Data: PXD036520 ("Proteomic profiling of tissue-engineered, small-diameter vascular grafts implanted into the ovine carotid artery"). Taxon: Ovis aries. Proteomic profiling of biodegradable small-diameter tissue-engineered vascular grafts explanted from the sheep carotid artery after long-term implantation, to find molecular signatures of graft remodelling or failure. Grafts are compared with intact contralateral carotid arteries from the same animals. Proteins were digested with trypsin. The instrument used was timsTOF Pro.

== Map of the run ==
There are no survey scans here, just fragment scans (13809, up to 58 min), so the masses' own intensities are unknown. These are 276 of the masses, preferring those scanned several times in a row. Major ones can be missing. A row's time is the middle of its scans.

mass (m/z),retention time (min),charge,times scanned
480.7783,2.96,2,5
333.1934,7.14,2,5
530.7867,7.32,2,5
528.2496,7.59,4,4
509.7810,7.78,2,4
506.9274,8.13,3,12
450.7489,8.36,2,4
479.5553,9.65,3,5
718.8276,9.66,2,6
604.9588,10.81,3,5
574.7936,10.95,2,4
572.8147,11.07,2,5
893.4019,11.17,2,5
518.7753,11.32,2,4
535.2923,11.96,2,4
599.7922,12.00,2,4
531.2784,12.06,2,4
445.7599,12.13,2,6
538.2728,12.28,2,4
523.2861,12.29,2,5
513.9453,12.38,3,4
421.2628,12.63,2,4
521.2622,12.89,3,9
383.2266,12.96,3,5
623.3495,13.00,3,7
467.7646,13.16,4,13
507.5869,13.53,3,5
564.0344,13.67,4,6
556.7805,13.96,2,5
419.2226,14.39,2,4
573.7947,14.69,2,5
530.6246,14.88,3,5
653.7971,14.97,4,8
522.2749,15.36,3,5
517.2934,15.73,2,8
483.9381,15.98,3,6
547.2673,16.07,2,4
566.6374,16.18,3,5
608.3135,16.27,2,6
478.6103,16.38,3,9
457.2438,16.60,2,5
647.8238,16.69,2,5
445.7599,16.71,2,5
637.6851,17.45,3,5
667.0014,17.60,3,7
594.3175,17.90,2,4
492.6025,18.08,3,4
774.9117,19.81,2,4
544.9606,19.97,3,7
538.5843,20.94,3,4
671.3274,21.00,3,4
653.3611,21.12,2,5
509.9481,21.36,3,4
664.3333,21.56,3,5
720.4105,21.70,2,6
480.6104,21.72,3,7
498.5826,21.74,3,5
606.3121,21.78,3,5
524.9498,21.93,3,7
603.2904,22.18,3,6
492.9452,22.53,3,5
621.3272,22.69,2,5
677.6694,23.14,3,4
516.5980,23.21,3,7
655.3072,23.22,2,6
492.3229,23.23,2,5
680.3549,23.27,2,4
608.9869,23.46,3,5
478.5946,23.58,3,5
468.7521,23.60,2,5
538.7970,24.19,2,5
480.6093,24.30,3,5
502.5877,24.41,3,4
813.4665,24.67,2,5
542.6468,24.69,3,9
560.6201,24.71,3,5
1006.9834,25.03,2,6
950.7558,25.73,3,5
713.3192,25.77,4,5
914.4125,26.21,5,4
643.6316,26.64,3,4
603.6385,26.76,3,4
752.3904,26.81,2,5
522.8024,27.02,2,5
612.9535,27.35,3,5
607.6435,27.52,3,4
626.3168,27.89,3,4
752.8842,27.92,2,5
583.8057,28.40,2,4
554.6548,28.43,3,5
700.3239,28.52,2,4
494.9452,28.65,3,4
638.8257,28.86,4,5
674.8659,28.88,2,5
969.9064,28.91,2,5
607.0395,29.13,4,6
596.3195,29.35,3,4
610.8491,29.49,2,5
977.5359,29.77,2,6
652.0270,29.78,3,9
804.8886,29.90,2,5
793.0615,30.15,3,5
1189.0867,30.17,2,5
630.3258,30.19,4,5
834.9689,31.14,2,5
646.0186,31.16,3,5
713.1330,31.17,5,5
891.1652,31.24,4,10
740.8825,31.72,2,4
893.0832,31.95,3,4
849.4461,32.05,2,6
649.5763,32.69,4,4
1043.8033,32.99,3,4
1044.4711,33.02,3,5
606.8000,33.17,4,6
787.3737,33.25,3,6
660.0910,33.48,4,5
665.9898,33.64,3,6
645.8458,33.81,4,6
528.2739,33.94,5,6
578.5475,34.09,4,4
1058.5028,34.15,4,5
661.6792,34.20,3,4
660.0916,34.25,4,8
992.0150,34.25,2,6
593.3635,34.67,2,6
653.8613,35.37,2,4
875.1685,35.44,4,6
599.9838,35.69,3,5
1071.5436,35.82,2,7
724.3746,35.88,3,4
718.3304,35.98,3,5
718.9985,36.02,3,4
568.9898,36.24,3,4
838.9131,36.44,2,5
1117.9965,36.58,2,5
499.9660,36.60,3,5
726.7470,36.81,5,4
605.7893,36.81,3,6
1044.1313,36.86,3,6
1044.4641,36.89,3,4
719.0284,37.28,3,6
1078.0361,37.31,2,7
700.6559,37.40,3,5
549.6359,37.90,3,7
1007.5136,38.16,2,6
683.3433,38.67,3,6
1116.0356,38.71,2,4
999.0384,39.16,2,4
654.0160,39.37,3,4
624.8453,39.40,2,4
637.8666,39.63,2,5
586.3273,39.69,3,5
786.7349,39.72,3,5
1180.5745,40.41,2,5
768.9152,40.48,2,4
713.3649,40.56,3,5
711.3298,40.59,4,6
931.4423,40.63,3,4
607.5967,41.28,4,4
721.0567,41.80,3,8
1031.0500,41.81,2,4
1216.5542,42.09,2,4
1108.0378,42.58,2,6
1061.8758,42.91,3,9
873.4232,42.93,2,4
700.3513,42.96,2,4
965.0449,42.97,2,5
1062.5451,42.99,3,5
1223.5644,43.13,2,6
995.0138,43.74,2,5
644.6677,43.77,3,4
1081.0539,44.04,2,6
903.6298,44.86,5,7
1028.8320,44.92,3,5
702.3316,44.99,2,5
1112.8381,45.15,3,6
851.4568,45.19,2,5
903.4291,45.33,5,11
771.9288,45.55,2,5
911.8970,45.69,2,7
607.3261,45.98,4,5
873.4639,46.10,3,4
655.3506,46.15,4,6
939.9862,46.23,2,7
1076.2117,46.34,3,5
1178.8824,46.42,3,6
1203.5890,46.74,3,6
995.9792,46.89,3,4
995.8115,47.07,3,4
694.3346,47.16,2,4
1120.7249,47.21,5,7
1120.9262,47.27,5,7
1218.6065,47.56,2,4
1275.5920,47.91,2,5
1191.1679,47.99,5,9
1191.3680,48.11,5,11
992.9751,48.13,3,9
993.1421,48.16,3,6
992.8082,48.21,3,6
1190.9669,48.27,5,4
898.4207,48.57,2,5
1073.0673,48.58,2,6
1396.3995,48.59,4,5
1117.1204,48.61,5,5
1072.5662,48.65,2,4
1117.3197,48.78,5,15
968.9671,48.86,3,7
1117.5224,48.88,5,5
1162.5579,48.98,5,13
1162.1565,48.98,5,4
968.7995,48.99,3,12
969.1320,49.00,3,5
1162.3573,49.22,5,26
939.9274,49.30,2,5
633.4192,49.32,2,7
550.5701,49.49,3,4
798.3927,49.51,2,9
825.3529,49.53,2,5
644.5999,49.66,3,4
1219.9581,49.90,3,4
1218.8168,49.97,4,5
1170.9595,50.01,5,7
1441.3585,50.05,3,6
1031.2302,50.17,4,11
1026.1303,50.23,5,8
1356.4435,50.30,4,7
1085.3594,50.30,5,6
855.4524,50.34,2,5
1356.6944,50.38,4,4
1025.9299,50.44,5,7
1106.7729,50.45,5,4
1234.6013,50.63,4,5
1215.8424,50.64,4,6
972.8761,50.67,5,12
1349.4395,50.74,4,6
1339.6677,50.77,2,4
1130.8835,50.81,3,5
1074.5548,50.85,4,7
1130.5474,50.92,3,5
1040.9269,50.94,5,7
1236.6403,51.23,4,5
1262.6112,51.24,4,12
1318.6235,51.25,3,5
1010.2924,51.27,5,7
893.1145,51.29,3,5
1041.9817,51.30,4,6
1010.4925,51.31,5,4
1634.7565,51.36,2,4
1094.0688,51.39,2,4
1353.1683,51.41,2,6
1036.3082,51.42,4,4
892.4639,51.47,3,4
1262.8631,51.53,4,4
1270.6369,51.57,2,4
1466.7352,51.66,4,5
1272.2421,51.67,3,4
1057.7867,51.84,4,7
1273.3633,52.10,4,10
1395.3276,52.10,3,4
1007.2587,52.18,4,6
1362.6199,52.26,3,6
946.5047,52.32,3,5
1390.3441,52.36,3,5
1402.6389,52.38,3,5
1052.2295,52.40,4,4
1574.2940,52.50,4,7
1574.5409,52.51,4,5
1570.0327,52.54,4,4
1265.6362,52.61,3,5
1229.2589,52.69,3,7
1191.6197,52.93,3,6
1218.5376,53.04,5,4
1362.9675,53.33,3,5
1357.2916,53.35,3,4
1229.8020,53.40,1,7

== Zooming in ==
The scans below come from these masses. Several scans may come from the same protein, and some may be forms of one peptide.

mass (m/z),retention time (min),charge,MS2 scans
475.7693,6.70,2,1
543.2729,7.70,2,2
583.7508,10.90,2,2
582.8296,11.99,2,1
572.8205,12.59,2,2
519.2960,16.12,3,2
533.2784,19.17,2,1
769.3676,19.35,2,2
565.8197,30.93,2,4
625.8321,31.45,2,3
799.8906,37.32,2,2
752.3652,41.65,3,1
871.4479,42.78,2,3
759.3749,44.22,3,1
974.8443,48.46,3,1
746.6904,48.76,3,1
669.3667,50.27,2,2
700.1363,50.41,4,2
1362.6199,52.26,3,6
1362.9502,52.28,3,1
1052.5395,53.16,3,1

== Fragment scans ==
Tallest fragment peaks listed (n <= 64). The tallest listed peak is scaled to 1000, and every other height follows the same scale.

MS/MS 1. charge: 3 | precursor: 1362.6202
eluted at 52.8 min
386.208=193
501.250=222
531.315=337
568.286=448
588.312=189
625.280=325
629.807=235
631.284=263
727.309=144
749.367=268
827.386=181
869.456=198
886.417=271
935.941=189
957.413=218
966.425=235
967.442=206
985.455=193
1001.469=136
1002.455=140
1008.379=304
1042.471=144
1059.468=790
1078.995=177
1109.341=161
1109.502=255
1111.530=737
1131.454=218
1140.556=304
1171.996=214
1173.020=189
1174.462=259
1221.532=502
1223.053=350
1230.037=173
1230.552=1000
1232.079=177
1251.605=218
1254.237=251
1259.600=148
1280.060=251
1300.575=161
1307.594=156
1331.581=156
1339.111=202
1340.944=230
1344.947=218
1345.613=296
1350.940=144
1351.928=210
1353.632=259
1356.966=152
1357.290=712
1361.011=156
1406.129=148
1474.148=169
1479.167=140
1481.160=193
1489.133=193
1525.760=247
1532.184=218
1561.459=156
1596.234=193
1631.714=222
Proposed peptides:
- SLGQNPTEAELQDMINEVDADGNGTIDFPEFLTM(+15.99)MAR	low
- SLGQNPTEAELQDMINEVDADGNGTIDFPEFLTMM(+15.99)AR	low
Fragment ions for the leading candidate: 625.28 y5+ | 1111.53 y9+ | 629.81 y10++ | 1001.47 y18++ | 1173.02 y21++ | 1230.04 y22++ | 386.21 b4+ | 827.39 b8+ | 1140.56 b11+ | 957.41 y17-NH3++ | 1221.53 y22-NH3++ | 1251.61 b12-NH3+ | 1356.97 precursor-NH3+++

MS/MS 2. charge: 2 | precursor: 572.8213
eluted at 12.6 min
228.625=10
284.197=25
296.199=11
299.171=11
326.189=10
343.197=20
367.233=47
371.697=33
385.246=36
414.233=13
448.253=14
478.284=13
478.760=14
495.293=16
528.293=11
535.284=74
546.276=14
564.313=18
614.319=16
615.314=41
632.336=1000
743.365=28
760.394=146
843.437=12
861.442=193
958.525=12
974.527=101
Proposed peptides:
- AVLTQPSSVSR	very high
Fragment ions: 448.25 y4+ | 535.28 y5+ | 632.34 y6+ | 760.39 y7+ | 861.44 y8+ | 974.53 y9+ | 284.20 b3+ | 385.25 b4+ | 615.31 y6-NH3+ | 743.37 y7-NH3+ | 371.70 y7-H2O++ | 843.44 y8-H2O+ | 478.76 y9-H2O++ | 528.29 y10-H2O++ | 367.23 b4-H2O+ | 495.29 b5-H2O+ | 343.20 int. LTQ

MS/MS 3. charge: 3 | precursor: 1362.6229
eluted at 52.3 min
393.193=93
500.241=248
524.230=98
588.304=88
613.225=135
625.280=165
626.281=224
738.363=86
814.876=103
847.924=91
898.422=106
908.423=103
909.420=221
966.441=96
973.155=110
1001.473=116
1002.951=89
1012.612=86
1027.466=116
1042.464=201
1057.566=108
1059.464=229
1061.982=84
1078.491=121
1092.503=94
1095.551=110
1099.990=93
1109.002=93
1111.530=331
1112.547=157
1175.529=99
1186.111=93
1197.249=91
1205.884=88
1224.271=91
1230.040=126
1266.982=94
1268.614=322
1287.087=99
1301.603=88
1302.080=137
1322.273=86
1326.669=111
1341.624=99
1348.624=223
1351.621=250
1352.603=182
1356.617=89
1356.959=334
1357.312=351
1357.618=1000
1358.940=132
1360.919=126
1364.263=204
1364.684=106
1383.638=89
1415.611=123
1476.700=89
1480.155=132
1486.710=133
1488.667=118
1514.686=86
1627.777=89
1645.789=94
Proposed peptides:
- SLGQNPTEAELQDMINEVDADGNGTIDFPEFLTMM(+15.99)AR	moderate
- SLGQNPTEAELQDMINEVDADGNGTIDFPEFLTM(+15.99)MAR	very low
Fragment ions for the leading candidate: 393.19 y3+ | 524.23 y4+ | 625.28 y5+ | 738.36 y6+ | 1111.53 y9+ | 1486.71 y12+ | 908.42 y16++ | 1001.47 y18++ | 1230.04 y22++ | 500.24 b5+ | 898.42 b9+ | 1027.47 b10+ | 1268.61 b12+ | 1383.64 b13+ | 1514.69 b14+ | 1627.78 b15+ | 1099.99 y20-NH3++ | 1356.62 precursor-H2O+++ | 1356.96 precursor-NH3+++ | 588.30 int. PEFLT

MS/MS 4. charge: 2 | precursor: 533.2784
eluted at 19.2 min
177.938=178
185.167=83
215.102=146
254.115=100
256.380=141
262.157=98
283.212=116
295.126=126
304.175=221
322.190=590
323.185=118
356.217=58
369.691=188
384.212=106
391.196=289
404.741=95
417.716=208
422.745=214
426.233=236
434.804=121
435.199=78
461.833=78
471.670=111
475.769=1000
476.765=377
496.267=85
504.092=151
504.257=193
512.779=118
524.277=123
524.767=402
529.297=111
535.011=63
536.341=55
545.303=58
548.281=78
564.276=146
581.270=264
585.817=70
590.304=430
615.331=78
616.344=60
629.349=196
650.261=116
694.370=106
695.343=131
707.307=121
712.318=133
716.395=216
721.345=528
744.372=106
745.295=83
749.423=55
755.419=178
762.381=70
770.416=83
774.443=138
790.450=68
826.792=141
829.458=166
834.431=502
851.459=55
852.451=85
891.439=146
Proposed peptides:
- DVIMREFR	very high
Fragment ions: 322.19 y2+ | 304.18 y4++ | 369.69 y5++ | 851.46 y6+ | 426.23 y6++ | 475.77 y7++ | 215.10 b2+ | 615.33 b5+ | 744.37 b6+ | 891.44 b7+ | 590.30 y4-NH3+ | 721.35 y5-NH3+ | 834.43 y6-NH3+ | 417.72 y6-NH3++ | 524.28 precursor-H2O++ | 524.77 precursor-NH3++

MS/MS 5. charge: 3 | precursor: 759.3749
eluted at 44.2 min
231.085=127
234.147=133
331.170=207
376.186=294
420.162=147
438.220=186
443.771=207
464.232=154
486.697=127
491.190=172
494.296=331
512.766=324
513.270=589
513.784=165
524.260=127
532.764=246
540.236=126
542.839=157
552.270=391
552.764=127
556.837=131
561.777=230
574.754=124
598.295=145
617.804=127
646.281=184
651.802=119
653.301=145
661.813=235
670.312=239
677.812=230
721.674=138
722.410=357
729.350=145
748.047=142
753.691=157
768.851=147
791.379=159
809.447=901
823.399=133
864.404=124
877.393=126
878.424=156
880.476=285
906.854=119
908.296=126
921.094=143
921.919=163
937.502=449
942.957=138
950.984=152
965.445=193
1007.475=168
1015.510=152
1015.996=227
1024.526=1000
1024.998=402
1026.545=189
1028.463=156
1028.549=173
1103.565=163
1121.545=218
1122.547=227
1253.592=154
Proposed peptides:
- DLFSSKADLSGMSGASDLFISK	very high
Fragment ions: 234.15 y2+ | 494.30 y4+ | 722.41 y6+ | 809.45 y7+ | 880.48 y8+ | 937.50 y9+ | 1024.53 y10+ | 512.77 y10++ | 950.98 y19++ | 376.19 b3+ | 864.40 b8+ | 532.76 b10++ | 1121.55 b11+ | 670.31 b13++ | 965.45 b19++ | 598.30 y12-NH3++ | 791.38 y16-NH3++ | 1015.51 y20-H2O++ | 1016.00 y20-NH3++ | 331.17 b6-NH3++ | 524.26 b10-NH3++ | 552.27 b11-H2O++ | 552.76 b11-NH3++ | 661.81 b13-NH3++ | 768.85 b16-H2O++ | 753.69 precursor-NH3+++ | 1122.55 b11+ M+1

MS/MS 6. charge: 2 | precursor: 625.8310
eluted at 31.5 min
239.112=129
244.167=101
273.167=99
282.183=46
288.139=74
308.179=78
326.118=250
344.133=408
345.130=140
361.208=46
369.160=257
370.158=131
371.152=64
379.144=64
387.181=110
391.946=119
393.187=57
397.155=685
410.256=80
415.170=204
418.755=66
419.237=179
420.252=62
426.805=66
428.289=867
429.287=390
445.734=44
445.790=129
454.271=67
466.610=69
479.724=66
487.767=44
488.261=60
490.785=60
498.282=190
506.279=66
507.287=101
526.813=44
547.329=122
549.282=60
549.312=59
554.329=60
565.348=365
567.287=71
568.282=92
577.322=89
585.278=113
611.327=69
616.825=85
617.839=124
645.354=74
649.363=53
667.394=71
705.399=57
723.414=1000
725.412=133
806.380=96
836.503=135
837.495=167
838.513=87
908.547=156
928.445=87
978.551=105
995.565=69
Proposed peptides:
- C(+39.99)LSAIGTHPLAK	high
Fragment ions: 428.29 y4+ | 565.35 y5+ | 723.41 y7+ | 836.50 y8+ | 418.76 y8++ | 454.27 y9++ | 554.33 y11++ | 344.13 b3+ | 415.17 b4+ | 585.28 b6+ | 649.36 y6-NH3+ | 705.40 y7-H2O+ | 326.12 b3-H2O+ | 397.16 b4-H2O+ | 616.83 precursor-H2O++ | 282.18 int. PLA | 393.19 int. GTHP

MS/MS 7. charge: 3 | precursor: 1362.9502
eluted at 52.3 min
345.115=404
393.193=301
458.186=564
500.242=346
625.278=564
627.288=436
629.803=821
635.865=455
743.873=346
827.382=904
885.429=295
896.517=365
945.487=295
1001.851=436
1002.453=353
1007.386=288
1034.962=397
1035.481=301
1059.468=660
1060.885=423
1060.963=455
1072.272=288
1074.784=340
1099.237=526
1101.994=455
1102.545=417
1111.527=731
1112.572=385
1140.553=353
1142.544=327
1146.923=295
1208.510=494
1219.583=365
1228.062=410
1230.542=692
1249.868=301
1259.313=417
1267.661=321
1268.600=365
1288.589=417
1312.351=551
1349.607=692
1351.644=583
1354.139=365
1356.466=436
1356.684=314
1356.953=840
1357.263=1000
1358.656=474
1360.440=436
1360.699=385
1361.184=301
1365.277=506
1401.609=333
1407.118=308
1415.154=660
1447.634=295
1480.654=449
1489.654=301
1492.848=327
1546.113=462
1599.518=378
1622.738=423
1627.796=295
Proposed peptides:
- SLGQNPTEAELQDMINEVDADGN(+0.98)GTIDFPEFLTMM(+15.99)AR	low
- SLGQNPTEAELQDMIN(+0.98)EVDADGNGTIDFPEFLTMM(+15.99)AR	very low
- SLGQNPTEAELQDMINEVDADGNGTIDFPEFLTMM(+15.99)AR via the M+1 peak	very low
Fragment ions for the leading candidate: 393.19 y3+ | 625.28 y5+ | 885.43 y7+ | 1111.53 y9+ | 629.80 y10++ | 1059.47 y19++ | 1230.54 y22++ | 500.24 b5+ | 827.38 b8+ | 1140.55 b11+ | 1268.60 b12+ | 1401.61 y25-NH3++ | 1356.95 precursor-H2O+++ | 1357.26 precursor-NH3+++ | 458.19 int. NEVD

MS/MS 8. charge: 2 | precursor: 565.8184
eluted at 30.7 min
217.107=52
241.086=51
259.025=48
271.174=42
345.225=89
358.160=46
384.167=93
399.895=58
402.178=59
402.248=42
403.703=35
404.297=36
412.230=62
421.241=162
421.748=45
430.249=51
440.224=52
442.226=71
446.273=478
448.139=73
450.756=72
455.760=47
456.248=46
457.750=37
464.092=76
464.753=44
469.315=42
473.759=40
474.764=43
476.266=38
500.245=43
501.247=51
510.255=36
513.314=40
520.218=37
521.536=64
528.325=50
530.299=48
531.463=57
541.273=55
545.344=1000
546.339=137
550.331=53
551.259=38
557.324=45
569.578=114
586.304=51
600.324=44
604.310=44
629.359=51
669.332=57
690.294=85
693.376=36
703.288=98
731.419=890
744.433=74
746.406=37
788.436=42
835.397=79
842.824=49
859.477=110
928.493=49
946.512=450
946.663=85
Proposed peptides:
- ALSQWVTGIR	very high
Fragment ions: 345.23 y3+ | 446.27 y4+ | 545.34 y5+ | 731.42 y6+ | 859.48 y7+ | 430.25 y7++ | 946.51 y8+ | 473.76 y8++ | 530.30 y9++ | 586.30 b5+ | 271.17 y2-NH3+ | 421.24 y7-H2O++ | 928.49 y8-H2O+ | 464.75 y8-H2O++ | 384.17 int. SQW-H2O | 402.18 int. SQW | 501.25 int. SQWV

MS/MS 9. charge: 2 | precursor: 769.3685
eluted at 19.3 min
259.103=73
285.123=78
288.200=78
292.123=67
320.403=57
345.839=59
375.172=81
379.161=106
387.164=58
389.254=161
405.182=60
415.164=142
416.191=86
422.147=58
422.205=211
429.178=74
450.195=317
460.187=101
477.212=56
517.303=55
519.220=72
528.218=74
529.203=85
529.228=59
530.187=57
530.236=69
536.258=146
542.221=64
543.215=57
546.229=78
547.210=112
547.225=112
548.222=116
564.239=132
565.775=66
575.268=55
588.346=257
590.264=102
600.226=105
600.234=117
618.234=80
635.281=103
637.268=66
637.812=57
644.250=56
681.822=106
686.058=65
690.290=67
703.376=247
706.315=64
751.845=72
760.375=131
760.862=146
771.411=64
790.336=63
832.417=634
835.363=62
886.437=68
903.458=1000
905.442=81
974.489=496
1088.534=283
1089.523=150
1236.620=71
Proposed peptides:
- ASSGFNAAEDAQTLR	very high
Fragment ions: 288.20 y2+ | 389.25 y3+ | 517.30 y4+ | 588.35 y5+ | 703.38 y6+ | 832.42 y7+ | 903.46 y8+ | 974.49 y9+ | 1088.53 y10+ | 450.20 b5+ | 564.24 b6+ | 635.28 b7+ | 706.32 b8+ | 835.36 b9+ | 886.44 y8-NH3+ | 536.26 y10-NH3++ | 637.81 y12-H2O++ | 681.82 y13-NH3++ | 285.12 b4-H2O+ | 546.23 b6-H2O+ | 547.21 b6-NH3+ | 422.21 a5+ | 760.38 precursor-H2O++ | 760.86 precursor-NH3++ | 379.16 int. SSGF

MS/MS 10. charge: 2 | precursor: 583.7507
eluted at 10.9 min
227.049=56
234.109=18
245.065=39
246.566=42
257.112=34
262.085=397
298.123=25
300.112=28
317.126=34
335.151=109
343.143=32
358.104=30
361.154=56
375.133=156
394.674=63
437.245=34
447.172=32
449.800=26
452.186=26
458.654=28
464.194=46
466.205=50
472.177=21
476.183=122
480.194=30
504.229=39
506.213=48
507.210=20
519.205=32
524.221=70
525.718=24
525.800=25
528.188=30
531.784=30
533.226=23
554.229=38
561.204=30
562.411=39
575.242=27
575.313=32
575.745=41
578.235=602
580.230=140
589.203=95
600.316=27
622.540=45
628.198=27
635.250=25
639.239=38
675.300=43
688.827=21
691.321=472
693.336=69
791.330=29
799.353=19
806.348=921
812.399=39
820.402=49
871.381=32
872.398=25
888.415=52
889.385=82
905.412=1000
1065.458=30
Proposed peptides:
- TC(+57.02)VDINEC(+57.02)R	very high
Fragment ions: 335.15 y2+ | 464.19 y3+ | 578.24 y4+ | 691.32 y5+ | 806.35 y6+ | 905.41 y7+ | 1065.46 y8+ | 533.23 y8++ | 262.09 b2+ | 361.15 b3+ | 476.18 b4+ | 447.17 y3-NH3+ | 561.20 y4-NH3+ | 394.67 y6-H2O++ | 524.22 y8-H2O++ | 343.14 b3-H2O+ | 575.24 precursor-NH3++ | 375.13 int. C(+57.02)VD

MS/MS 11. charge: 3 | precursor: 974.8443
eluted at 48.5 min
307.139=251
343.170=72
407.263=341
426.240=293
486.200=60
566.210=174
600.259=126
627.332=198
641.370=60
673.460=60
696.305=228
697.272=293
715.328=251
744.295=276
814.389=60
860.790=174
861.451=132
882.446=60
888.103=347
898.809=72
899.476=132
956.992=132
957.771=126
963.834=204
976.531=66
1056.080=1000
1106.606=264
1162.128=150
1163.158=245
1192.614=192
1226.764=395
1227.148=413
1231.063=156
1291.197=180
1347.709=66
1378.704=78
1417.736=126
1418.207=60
Proposed peptides:
- VENQENVSNLVIEDTELKQVAYIFK	low
Fragment ions: 407.26 y3+ | 641.37 y5+ | 1162.13 y20++ | 860.79 y22+++ | 1347.71 y23++ | 600.26 b5+ | 426.24 y7-NH3++ | 696.31 b6-H2O+ | 697.27 b6-NH3+

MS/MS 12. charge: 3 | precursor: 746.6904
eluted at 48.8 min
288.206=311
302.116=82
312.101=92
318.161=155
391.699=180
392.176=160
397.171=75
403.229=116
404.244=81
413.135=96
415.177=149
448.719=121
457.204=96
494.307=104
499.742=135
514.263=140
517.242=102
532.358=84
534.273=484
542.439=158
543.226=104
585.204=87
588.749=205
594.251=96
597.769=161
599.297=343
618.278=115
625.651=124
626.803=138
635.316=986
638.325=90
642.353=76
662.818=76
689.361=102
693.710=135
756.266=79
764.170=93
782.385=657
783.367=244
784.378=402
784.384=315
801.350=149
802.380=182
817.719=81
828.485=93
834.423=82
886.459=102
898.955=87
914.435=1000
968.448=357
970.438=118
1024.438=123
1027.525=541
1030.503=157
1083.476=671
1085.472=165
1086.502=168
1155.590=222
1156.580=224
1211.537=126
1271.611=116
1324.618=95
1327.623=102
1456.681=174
Proposed peptides:
- C(+39.99)SVIRDSLLQDGEFTMDLR	moderate
Fragment ions: 288.21 y2+ | 403.23 y3+ | 534.27 y4+ | 635.32 y5+ | 318.16 y5++ | 782.39 y6+ | 391.70 y6++ | 968.45 y8+ | 1083.48 y9+ | 1211.54 y10+ | 1324.62 y11+ | 662.82 y11++ | 599.30 b5+ | 801.35 b7+ | 914.44 b8+ | 1027.53 b9+ | 514.26 b9++ | 1155.59 b10+ | 1327.62 b12+ | 1456.68 b13+ | 802.38 b14++ | 517.24 y4-NH3+ | 597.77 y10-NH3++ | 312.10 b3-H2O+ | 392.18 b7-H2O++ | 448.72 b8-H2O++ | 626.80 b11-H2O++ | 302.12 a3+

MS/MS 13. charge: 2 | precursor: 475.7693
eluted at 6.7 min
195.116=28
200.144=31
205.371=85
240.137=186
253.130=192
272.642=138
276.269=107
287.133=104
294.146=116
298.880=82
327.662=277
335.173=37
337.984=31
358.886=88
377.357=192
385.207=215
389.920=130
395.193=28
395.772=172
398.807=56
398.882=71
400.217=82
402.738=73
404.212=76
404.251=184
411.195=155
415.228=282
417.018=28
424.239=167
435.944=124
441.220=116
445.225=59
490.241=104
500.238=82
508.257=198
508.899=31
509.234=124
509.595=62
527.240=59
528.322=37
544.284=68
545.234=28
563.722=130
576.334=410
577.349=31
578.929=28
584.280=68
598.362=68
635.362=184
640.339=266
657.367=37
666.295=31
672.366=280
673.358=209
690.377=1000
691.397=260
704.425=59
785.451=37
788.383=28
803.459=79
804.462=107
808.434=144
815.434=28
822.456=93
Proposed peptides:
- FLNTAKEK	high
Fragment ions: 404.25 y3+ | 576.33 y5+ | 690.38 y6+ | 803.46 y7+ | 672.37 y6-H2O+ | 673.36 y6-NH3+ | 785.45 y7-H2O+ | 657.37 b6-H2O+ | 287.13 int. NTA | 400.22 int. LNTA | 415.23 int. NTAK

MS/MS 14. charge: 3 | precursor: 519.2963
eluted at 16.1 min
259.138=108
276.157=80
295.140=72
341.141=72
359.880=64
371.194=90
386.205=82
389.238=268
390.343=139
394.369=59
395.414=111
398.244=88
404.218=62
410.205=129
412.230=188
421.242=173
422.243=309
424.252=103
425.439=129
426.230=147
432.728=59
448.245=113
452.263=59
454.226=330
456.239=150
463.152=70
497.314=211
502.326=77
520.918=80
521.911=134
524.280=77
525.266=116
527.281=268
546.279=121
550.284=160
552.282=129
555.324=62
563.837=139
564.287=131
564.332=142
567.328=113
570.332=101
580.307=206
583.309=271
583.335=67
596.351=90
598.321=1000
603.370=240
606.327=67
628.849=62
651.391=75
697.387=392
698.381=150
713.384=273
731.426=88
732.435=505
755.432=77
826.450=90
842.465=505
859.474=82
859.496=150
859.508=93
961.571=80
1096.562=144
Proposed peptides:
- TKAEPAVQQTLLEK	very high
Fragment ions: 276.16 y2+ | 389.24 y3+ | 502.33 y4+ | 603.37 y5+ | 731.43 y6+ | 859.50 y7+ | 563.84 y10++ | 527.28 b5+ | 598.32 b6+ | 697.39 b7+ | 842.47 y7-NH3+ | 421.24 y7-H2O++ | 555.32 y10-NH3++ | 580.31 b6-H2O+ | 404.22 b8-H2O++ | 524.28 int. PAVQQ

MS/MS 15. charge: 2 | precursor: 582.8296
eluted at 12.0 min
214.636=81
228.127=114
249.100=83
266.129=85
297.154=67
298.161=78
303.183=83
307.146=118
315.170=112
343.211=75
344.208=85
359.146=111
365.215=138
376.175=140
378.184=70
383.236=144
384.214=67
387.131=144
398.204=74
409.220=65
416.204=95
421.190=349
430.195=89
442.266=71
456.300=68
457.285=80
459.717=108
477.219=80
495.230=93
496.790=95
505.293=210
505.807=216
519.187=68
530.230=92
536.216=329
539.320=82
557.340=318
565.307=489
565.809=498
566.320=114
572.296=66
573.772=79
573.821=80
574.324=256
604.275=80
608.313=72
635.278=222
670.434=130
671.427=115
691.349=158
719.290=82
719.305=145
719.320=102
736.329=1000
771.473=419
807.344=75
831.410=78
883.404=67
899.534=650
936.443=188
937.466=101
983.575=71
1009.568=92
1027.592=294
Proposed peptides:
- HQQTITIPAR	very high
Fragment ions: 343.21 y3+ | 456.30 y4+ | 557.34 y5+ | 670.43 y6+ | 771.47 y7+ | 899.53 y8+ | 1027.59 y9+ | 266.13 b2+ | 495.23 b4+ | 608.31 b5+ | 539.32 y5-H2O+ | 1009.57 y9-H2O+ | 505.29 y9-H2O++ | 249.10 b2-NH3+ | 376.18 b3-H2O+ | 477.22 b4-H2O+ | 691.35 b6-H2O+ | 573.82 precursor-H2O++ | 574.32 precursor-NH3++
Another precursor seems to contribute: INSITVDNC(+57.02)K (2+), giving 307.15 y2+ | 421.19 y3+ | 536.22 y4+ | 736.33 y6+ | 936.44 y8+

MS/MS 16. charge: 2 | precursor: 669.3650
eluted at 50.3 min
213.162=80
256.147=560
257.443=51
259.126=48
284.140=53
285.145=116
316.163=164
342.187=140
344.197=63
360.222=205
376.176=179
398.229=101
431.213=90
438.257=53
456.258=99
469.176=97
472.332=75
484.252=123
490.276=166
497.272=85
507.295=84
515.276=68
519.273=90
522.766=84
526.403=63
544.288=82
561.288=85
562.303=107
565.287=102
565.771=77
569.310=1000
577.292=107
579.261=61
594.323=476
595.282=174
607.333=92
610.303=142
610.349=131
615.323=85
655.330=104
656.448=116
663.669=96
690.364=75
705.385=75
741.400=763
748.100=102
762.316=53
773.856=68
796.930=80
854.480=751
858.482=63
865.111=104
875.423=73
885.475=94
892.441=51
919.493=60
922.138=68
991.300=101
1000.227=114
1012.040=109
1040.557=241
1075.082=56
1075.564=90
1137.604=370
Proposed peptides:
- SLPWLFSFNVK	very high
Fragment ions: 360.22 y3+ | 507.30 y4+ | 594.32 y5+ | 741.40 y6+ | 854.48 y7+ | 1040.56 y8+ | 1137.60 y9+ | 569.31 y9++ | 484.25 b4+ | 577.29 y5-NH3+ | 456.26 a4+ | 256.15 int. PW-CO | 284.14 int. PW

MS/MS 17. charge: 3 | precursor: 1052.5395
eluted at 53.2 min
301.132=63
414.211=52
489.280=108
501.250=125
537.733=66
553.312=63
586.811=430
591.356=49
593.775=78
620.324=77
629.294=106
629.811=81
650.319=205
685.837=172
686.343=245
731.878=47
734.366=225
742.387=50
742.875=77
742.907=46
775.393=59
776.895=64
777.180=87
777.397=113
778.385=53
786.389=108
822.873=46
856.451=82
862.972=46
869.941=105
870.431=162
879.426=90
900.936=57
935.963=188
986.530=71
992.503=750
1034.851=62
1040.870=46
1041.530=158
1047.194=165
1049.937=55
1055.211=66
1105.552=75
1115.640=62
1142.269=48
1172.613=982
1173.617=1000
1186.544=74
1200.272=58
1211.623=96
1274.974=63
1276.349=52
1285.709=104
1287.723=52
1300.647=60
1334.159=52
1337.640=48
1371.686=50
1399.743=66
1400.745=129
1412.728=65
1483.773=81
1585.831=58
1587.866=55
Proposed peptides:
- DSLSSHNQFGILALSWNIPELVNMGVWK	high
Fragment ions: 489.28 y4+ | 620.32 y5+ | 734.37 y6+ | 1172.61 y10+ | 586.81 y10++ | 1285.71 y11+ | 1399.74 y12+ | 1585.83 y13+ | 1186.54 b11+ | 593.78 b11++ | 650.32 b12++ | 685.84 b13++ | 1483.77 b14+ | 742.39 b14++ | 935.96 b17++ | 992.50 b18++ | 1105.55 b20++ | 1211.62 b22++ | 1334.16 b24++ | 776.90 b15-H2O++ | 777.40 b15-NH3++ | 869.94 b16-H2O++ | 870.43 b16-NH3++ | 301.13 int. WN | 414.21 int. WNI | 501.25 int. LSWN | 686.34 b13++ M+1 | 1173.62 y10+ M+1

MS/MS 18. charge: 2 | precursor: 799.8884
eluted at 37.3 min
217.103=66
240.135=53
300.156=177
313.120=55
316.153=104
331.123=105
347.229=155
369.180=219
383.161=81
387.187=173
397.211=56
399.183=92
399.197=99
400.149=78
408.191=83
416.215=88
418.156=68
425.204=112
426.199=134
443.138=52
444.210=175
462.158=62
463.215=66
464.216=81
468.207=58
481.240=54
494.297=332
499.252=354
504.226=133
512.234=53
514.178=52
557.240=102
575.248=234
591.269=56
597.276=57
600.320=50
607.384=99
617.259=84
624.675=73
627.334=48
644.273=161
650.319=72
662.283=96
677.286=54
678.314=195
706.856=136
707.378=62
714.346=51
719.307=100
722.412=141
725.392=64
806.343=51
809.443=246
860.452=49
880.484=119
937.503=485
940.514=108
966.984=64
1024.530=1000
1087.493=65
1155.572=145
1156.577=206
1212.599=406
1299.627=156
Compared with scan 5, this peptide measures about 677.34 Da lighter. Shared peaks include scan 5's y4+, y6+, y7+, y8+, y9+ and y10+. Moved by the same mass: that scan's b11+ to 444.21 (b5+ here).
Proposed peptides:
- ADLSGMSGASDLFISK	very high
Fragment ions: 347.23 y3+ | 494.30 y4+ | 607.38 y5+ | 722.41 y6+ | 809.44 y7+ | 880.48 y8+ | 937.50 y9+ | 1024.53 y10+ | 1155.57 y11+ | 1212.60 y12+ | 1299.63 y13+ | 650.32 y13++ | 706.86 y14++ | 300.16 b3+ | 387.19 b4+ | 444.21 b5+ | 575.25 b6+ | 662.28 b7+ | 719.31 b8+ | 369.18 b4-H2O+ | 426.20 b5-H2O+ | 557.24 b6-H2O+ | 644.27 b7-H2O+ | 416.22 a5+ | 316.15 int. DLS | 331.12 int. GASD | 1156.58 y11+ M+1

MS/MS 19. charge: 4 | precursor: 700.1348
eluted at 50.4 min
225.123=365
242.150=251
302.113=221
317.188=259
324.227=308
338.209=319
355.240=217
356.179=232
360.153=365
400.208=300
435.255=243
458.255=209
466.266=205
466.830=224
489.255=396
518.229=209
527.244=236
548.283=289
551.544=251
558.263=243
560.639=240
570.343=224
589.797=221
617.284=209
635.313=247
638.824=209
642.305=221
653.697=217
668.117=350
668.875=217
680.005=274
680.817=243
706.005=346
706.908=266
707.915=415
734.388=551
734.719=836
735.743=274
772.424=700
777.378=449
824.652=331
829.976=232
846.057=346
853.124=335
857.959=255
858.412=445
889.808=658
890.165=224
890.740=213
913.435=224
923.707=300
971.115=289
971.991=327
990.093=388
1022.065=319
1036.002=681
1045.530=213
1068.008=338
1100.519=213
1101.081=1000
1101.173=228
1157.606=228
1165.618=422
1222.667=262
Proposed peptides:
- LQLLEPFDKWDGRDLEDLQILIK	high
Fragment ions: 706.91 y12++ | 1101.08 y18++ | 734.39 y18+++ | 1165.62 y19++ | 242.15 b2+ | 355.24 b3+ | 1036.00 b17++ | 225.12 b2-NH3+ | 338.21 b3-NH3+ | 734.72 y18+++ M+1

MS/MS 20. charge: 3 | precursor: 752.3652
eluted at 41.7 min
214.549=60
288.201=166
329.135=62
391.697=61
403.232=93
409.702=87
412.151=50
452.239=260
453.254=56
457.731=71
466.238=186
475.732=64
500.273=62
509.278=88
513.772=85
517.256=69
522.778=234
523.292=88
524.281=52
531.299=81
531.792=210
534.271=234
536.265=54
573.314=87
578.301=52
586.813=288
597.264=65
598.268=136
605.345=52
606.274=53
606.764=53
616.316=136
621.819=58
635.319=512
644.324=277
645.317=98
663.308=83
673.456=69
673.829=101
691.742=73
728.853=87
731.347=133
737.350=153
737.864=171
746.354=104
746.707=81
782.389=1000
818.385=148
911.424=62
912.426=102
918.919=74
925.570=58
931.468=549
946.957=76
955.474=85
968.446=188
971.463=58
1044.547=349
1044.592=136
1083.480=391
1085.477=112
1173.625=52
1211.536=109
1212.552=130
Proposed peptides:
- C(+57.02)SVIRDSLLQDGEFTMDLR	very high
Fragment ions: 288.20 y2+ | 403.23 y3+ | 534.27 y4+ | 635.32 y5+ | 782.39 y6+ | 391.70 y6++ | 911.42 y7+ | 968.45 y8+ | 1083.48 y9+ | 1211.54 y10+ | 606.27 y10++ | 616.32 b5+ | 731.35 b6+ | 818.39 b7+ | 409.70 b7++ | 931.47 b8+ | 466.24 b8++ | 1044.55 b9+ | 522.78 b9++ | 586.81 b10++ | 644.32 b11++ | 737.35 b13++ | 475.73 y8-H2O++ | 597.26 y10-H2O++ | 457.73 b8-NH3++ | 513.77 b9-H2O++ | 578.30 b10-NH3++ | 728.85 b13-NH3++ | 746.35 precursor-H2O+++

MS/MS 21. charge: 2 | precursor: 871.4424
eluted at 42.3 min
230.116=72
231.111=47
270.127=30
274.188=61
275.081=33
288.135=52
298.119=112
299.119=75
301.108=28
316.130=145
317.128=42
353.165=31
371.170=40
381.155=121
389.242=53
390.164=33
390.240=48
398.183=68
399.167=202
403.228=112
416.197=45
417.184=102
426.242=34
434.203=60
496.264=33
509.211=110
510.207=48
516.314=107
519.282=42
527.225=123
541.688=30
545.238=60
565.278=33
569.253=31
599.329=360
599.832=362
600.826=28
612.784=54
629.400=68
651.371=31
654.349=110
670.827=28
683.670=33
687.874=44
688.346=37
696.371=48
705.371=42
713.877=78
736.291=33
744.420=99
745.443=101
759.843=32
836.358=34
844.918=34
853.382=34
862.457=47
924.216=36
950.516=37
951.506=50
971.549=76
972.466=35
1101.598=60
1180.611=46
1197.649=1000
Proposed peptides:
- EWTQPENLDLLEVR	very high
Fragment ions: 274.19 y2+ | 403.23 y3+ | 516.31 y4+ | 629.40 y5+ | 744.42 y6+ | 971.55 y8+ | 1197.65 y10+ | 599.33 y10++ | 713.88 y12++ | 316.13 b2+ | 417.18 b3+ | 545.24 b4+ | 1180.61 y10-NH3+ | 654.35 y11-H2O++ | 705.37 y12-NH3++ | 298.12 b2-H2O+ | 399.17 b3-H2O+ | 527.23 b4-H2O+ | 288.14 a2+ | 398.18 int. WTQ-H2O | 416.20 int. WTQ | 599.83 y10++ M+1

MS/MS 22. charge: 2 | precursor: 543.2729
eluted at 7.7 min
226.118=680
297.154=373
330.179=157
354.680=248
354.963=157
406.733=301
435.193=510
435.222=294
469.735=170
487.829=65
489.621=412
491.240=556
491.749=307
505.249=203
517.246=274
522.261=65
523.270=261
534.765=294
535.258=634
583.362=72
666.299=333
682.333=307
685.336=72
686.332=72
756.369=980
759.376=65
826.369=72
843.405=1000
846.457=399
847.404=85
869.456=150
Proposed peptides:
- NKSAYFAER	very high
Fragment ions: 522.26 y4+ | 685.34 y5+ | 756.37 y6+ | 843.41 y7+ | 330.18 b3+ | 505.25 y4-NH3+ | 826.37 y7-NH3+ | 226.12 b2-NH3+ | 534.77 precursor-NH3++

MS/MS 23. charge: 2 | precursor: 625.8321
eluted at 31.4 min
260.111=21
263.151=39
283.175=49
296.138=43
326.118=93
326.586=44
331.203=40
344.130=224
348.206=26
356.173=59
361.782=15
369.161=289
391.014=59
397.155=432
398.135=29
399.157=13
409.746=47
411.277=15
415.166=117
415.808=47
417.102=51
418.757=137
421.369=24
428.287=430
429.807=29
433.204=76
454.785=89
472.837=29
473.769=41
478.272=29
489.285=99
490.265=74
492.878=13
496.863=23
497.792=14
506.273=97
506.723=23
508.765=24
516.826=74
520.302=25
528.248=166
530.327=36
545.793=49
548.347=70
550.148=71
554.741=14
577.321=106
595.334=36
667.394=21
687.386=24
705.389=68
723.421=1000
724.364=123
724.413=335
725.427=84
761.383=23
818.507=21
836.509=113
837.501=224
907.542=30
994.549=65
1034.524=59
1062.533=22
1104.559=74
The same precursor as scan 6 and at about the same time. Shared peaks include that scan's b3+, b4+, y4+, y7+, y8+ and y8++.
Proposed peptides:
- C(+39.99)LSAIGTHPLAK	moderate
Fragment ions: 428.29 y4+ | 723.42 y7+ | 836.51 y8+ | 418.76 y8++ | 907.54 y9+ | 497.79 y10++ | 344.13 b3+ | 415.17 b4+ | 528.25 b5+ | 1104.56 b11+ | 818.51 y8-H2O+ | 409.75 y8-H2O++ | 489.29 y10-NH3++ | 326.12 b3-H2O+ | 397.16 b4-H2O+ | 296.14 int. GTH | 348.21 int. HPL

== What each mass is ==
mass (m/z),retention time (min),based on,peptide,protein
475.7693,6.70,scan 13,FLNTAKEK,Complement C3 (A0A836AC75)
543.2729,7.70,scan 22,NKSAYFAER,ANXA4
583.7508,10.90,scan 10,TC(+57.02)VDINEC(+57.02)R,FBLN1
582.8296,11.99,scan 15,HQQTITIPAR,Complement C3 (A0A836AC75)
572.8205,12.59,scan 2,AVLTQPSSVSR,Ig-like domain-containing protein (A0A836CXD6)
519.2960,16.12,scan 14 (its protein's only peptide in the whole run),TKAEPAVQQTLLEK,CD99 (rests on one peptide)
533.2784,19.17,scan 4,DVIMREFR,EIF4A1
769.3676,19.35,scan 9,ASSGFNAAEDAQTLR,ANXA4
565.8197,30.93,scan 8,ALSQWVTGIR,Amyloid beta A4 precursor protein-binding family B member 1-interacting protein (A0A836A531)
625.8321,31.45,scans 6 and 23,C(+39.99)LSAIGTHPLAK,GRN
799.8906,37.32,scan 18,ADLSGMSGASDLFISK,SERPINB1
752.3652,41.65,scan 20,C(+57.02)SVIRDSLLQDGEFTMDLR,PFN1
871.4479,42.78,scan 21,EWTQPENLDLLEVR,SERPINB1
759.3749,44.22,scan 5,DLFSSKADLSGMSGASDLFISK,SERPINB1
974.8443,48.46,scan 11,VENQENVSNLVIEDTELKQVAYIFK (uncertain),"Adenylyl cyclase-associated protein (A0A836APE0), if the peptide is right"
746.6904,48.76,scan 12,C(+39.99)SVIRDSLLQDGEFTMDLR (uncertain),"PFN1, if the peptide is right"
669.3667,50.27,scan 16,SLPWLFSFNVK,Protein 4.1 (A0A836A843)
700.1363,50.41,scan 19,LQLLEPFDKWDGRDLEDLQILIK,"Aconitate hydratase, mitochondrial (A0A6P7E0I5)"
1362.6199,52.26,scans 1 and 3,SLGQNPTEAELQDMINEVDADGNGTIDFPEFLTMM(+15.99)AR (site uncertain),CALM2
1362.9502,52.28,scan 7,SLGQNPTEAELQDMINEVDADGN(+0.98)GTIDFPEFLTMM(+15.99)AR (uncertain),"CALM2, if the peptide is right"
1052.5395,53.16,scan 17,DSLSSHNQFGILALSWNIPELVNMGVWK,Complement C3 (A0A836AC75)

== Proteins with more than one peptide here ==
- Scans 5, 18 and 21: 3 peptides of Serpin family B member 1 (SERPINB1, A0AC11EG99). These scans cover residues 289-302 and 327-348 of its 410 residues.
- Scans 9 and 22: 2 peptides of Annexin A4 (ANXA4, A0AC11B1F6). These scans cover residues 24-38 and 259-267 of its 333 residues.
- Scans 13, 15 and 17: 3 peptides of Complement C3 (JEQ12_016412, A0A836AC75). These scans cover residues 152-179, 856-865 and 1184-1191 of its 1769 residues.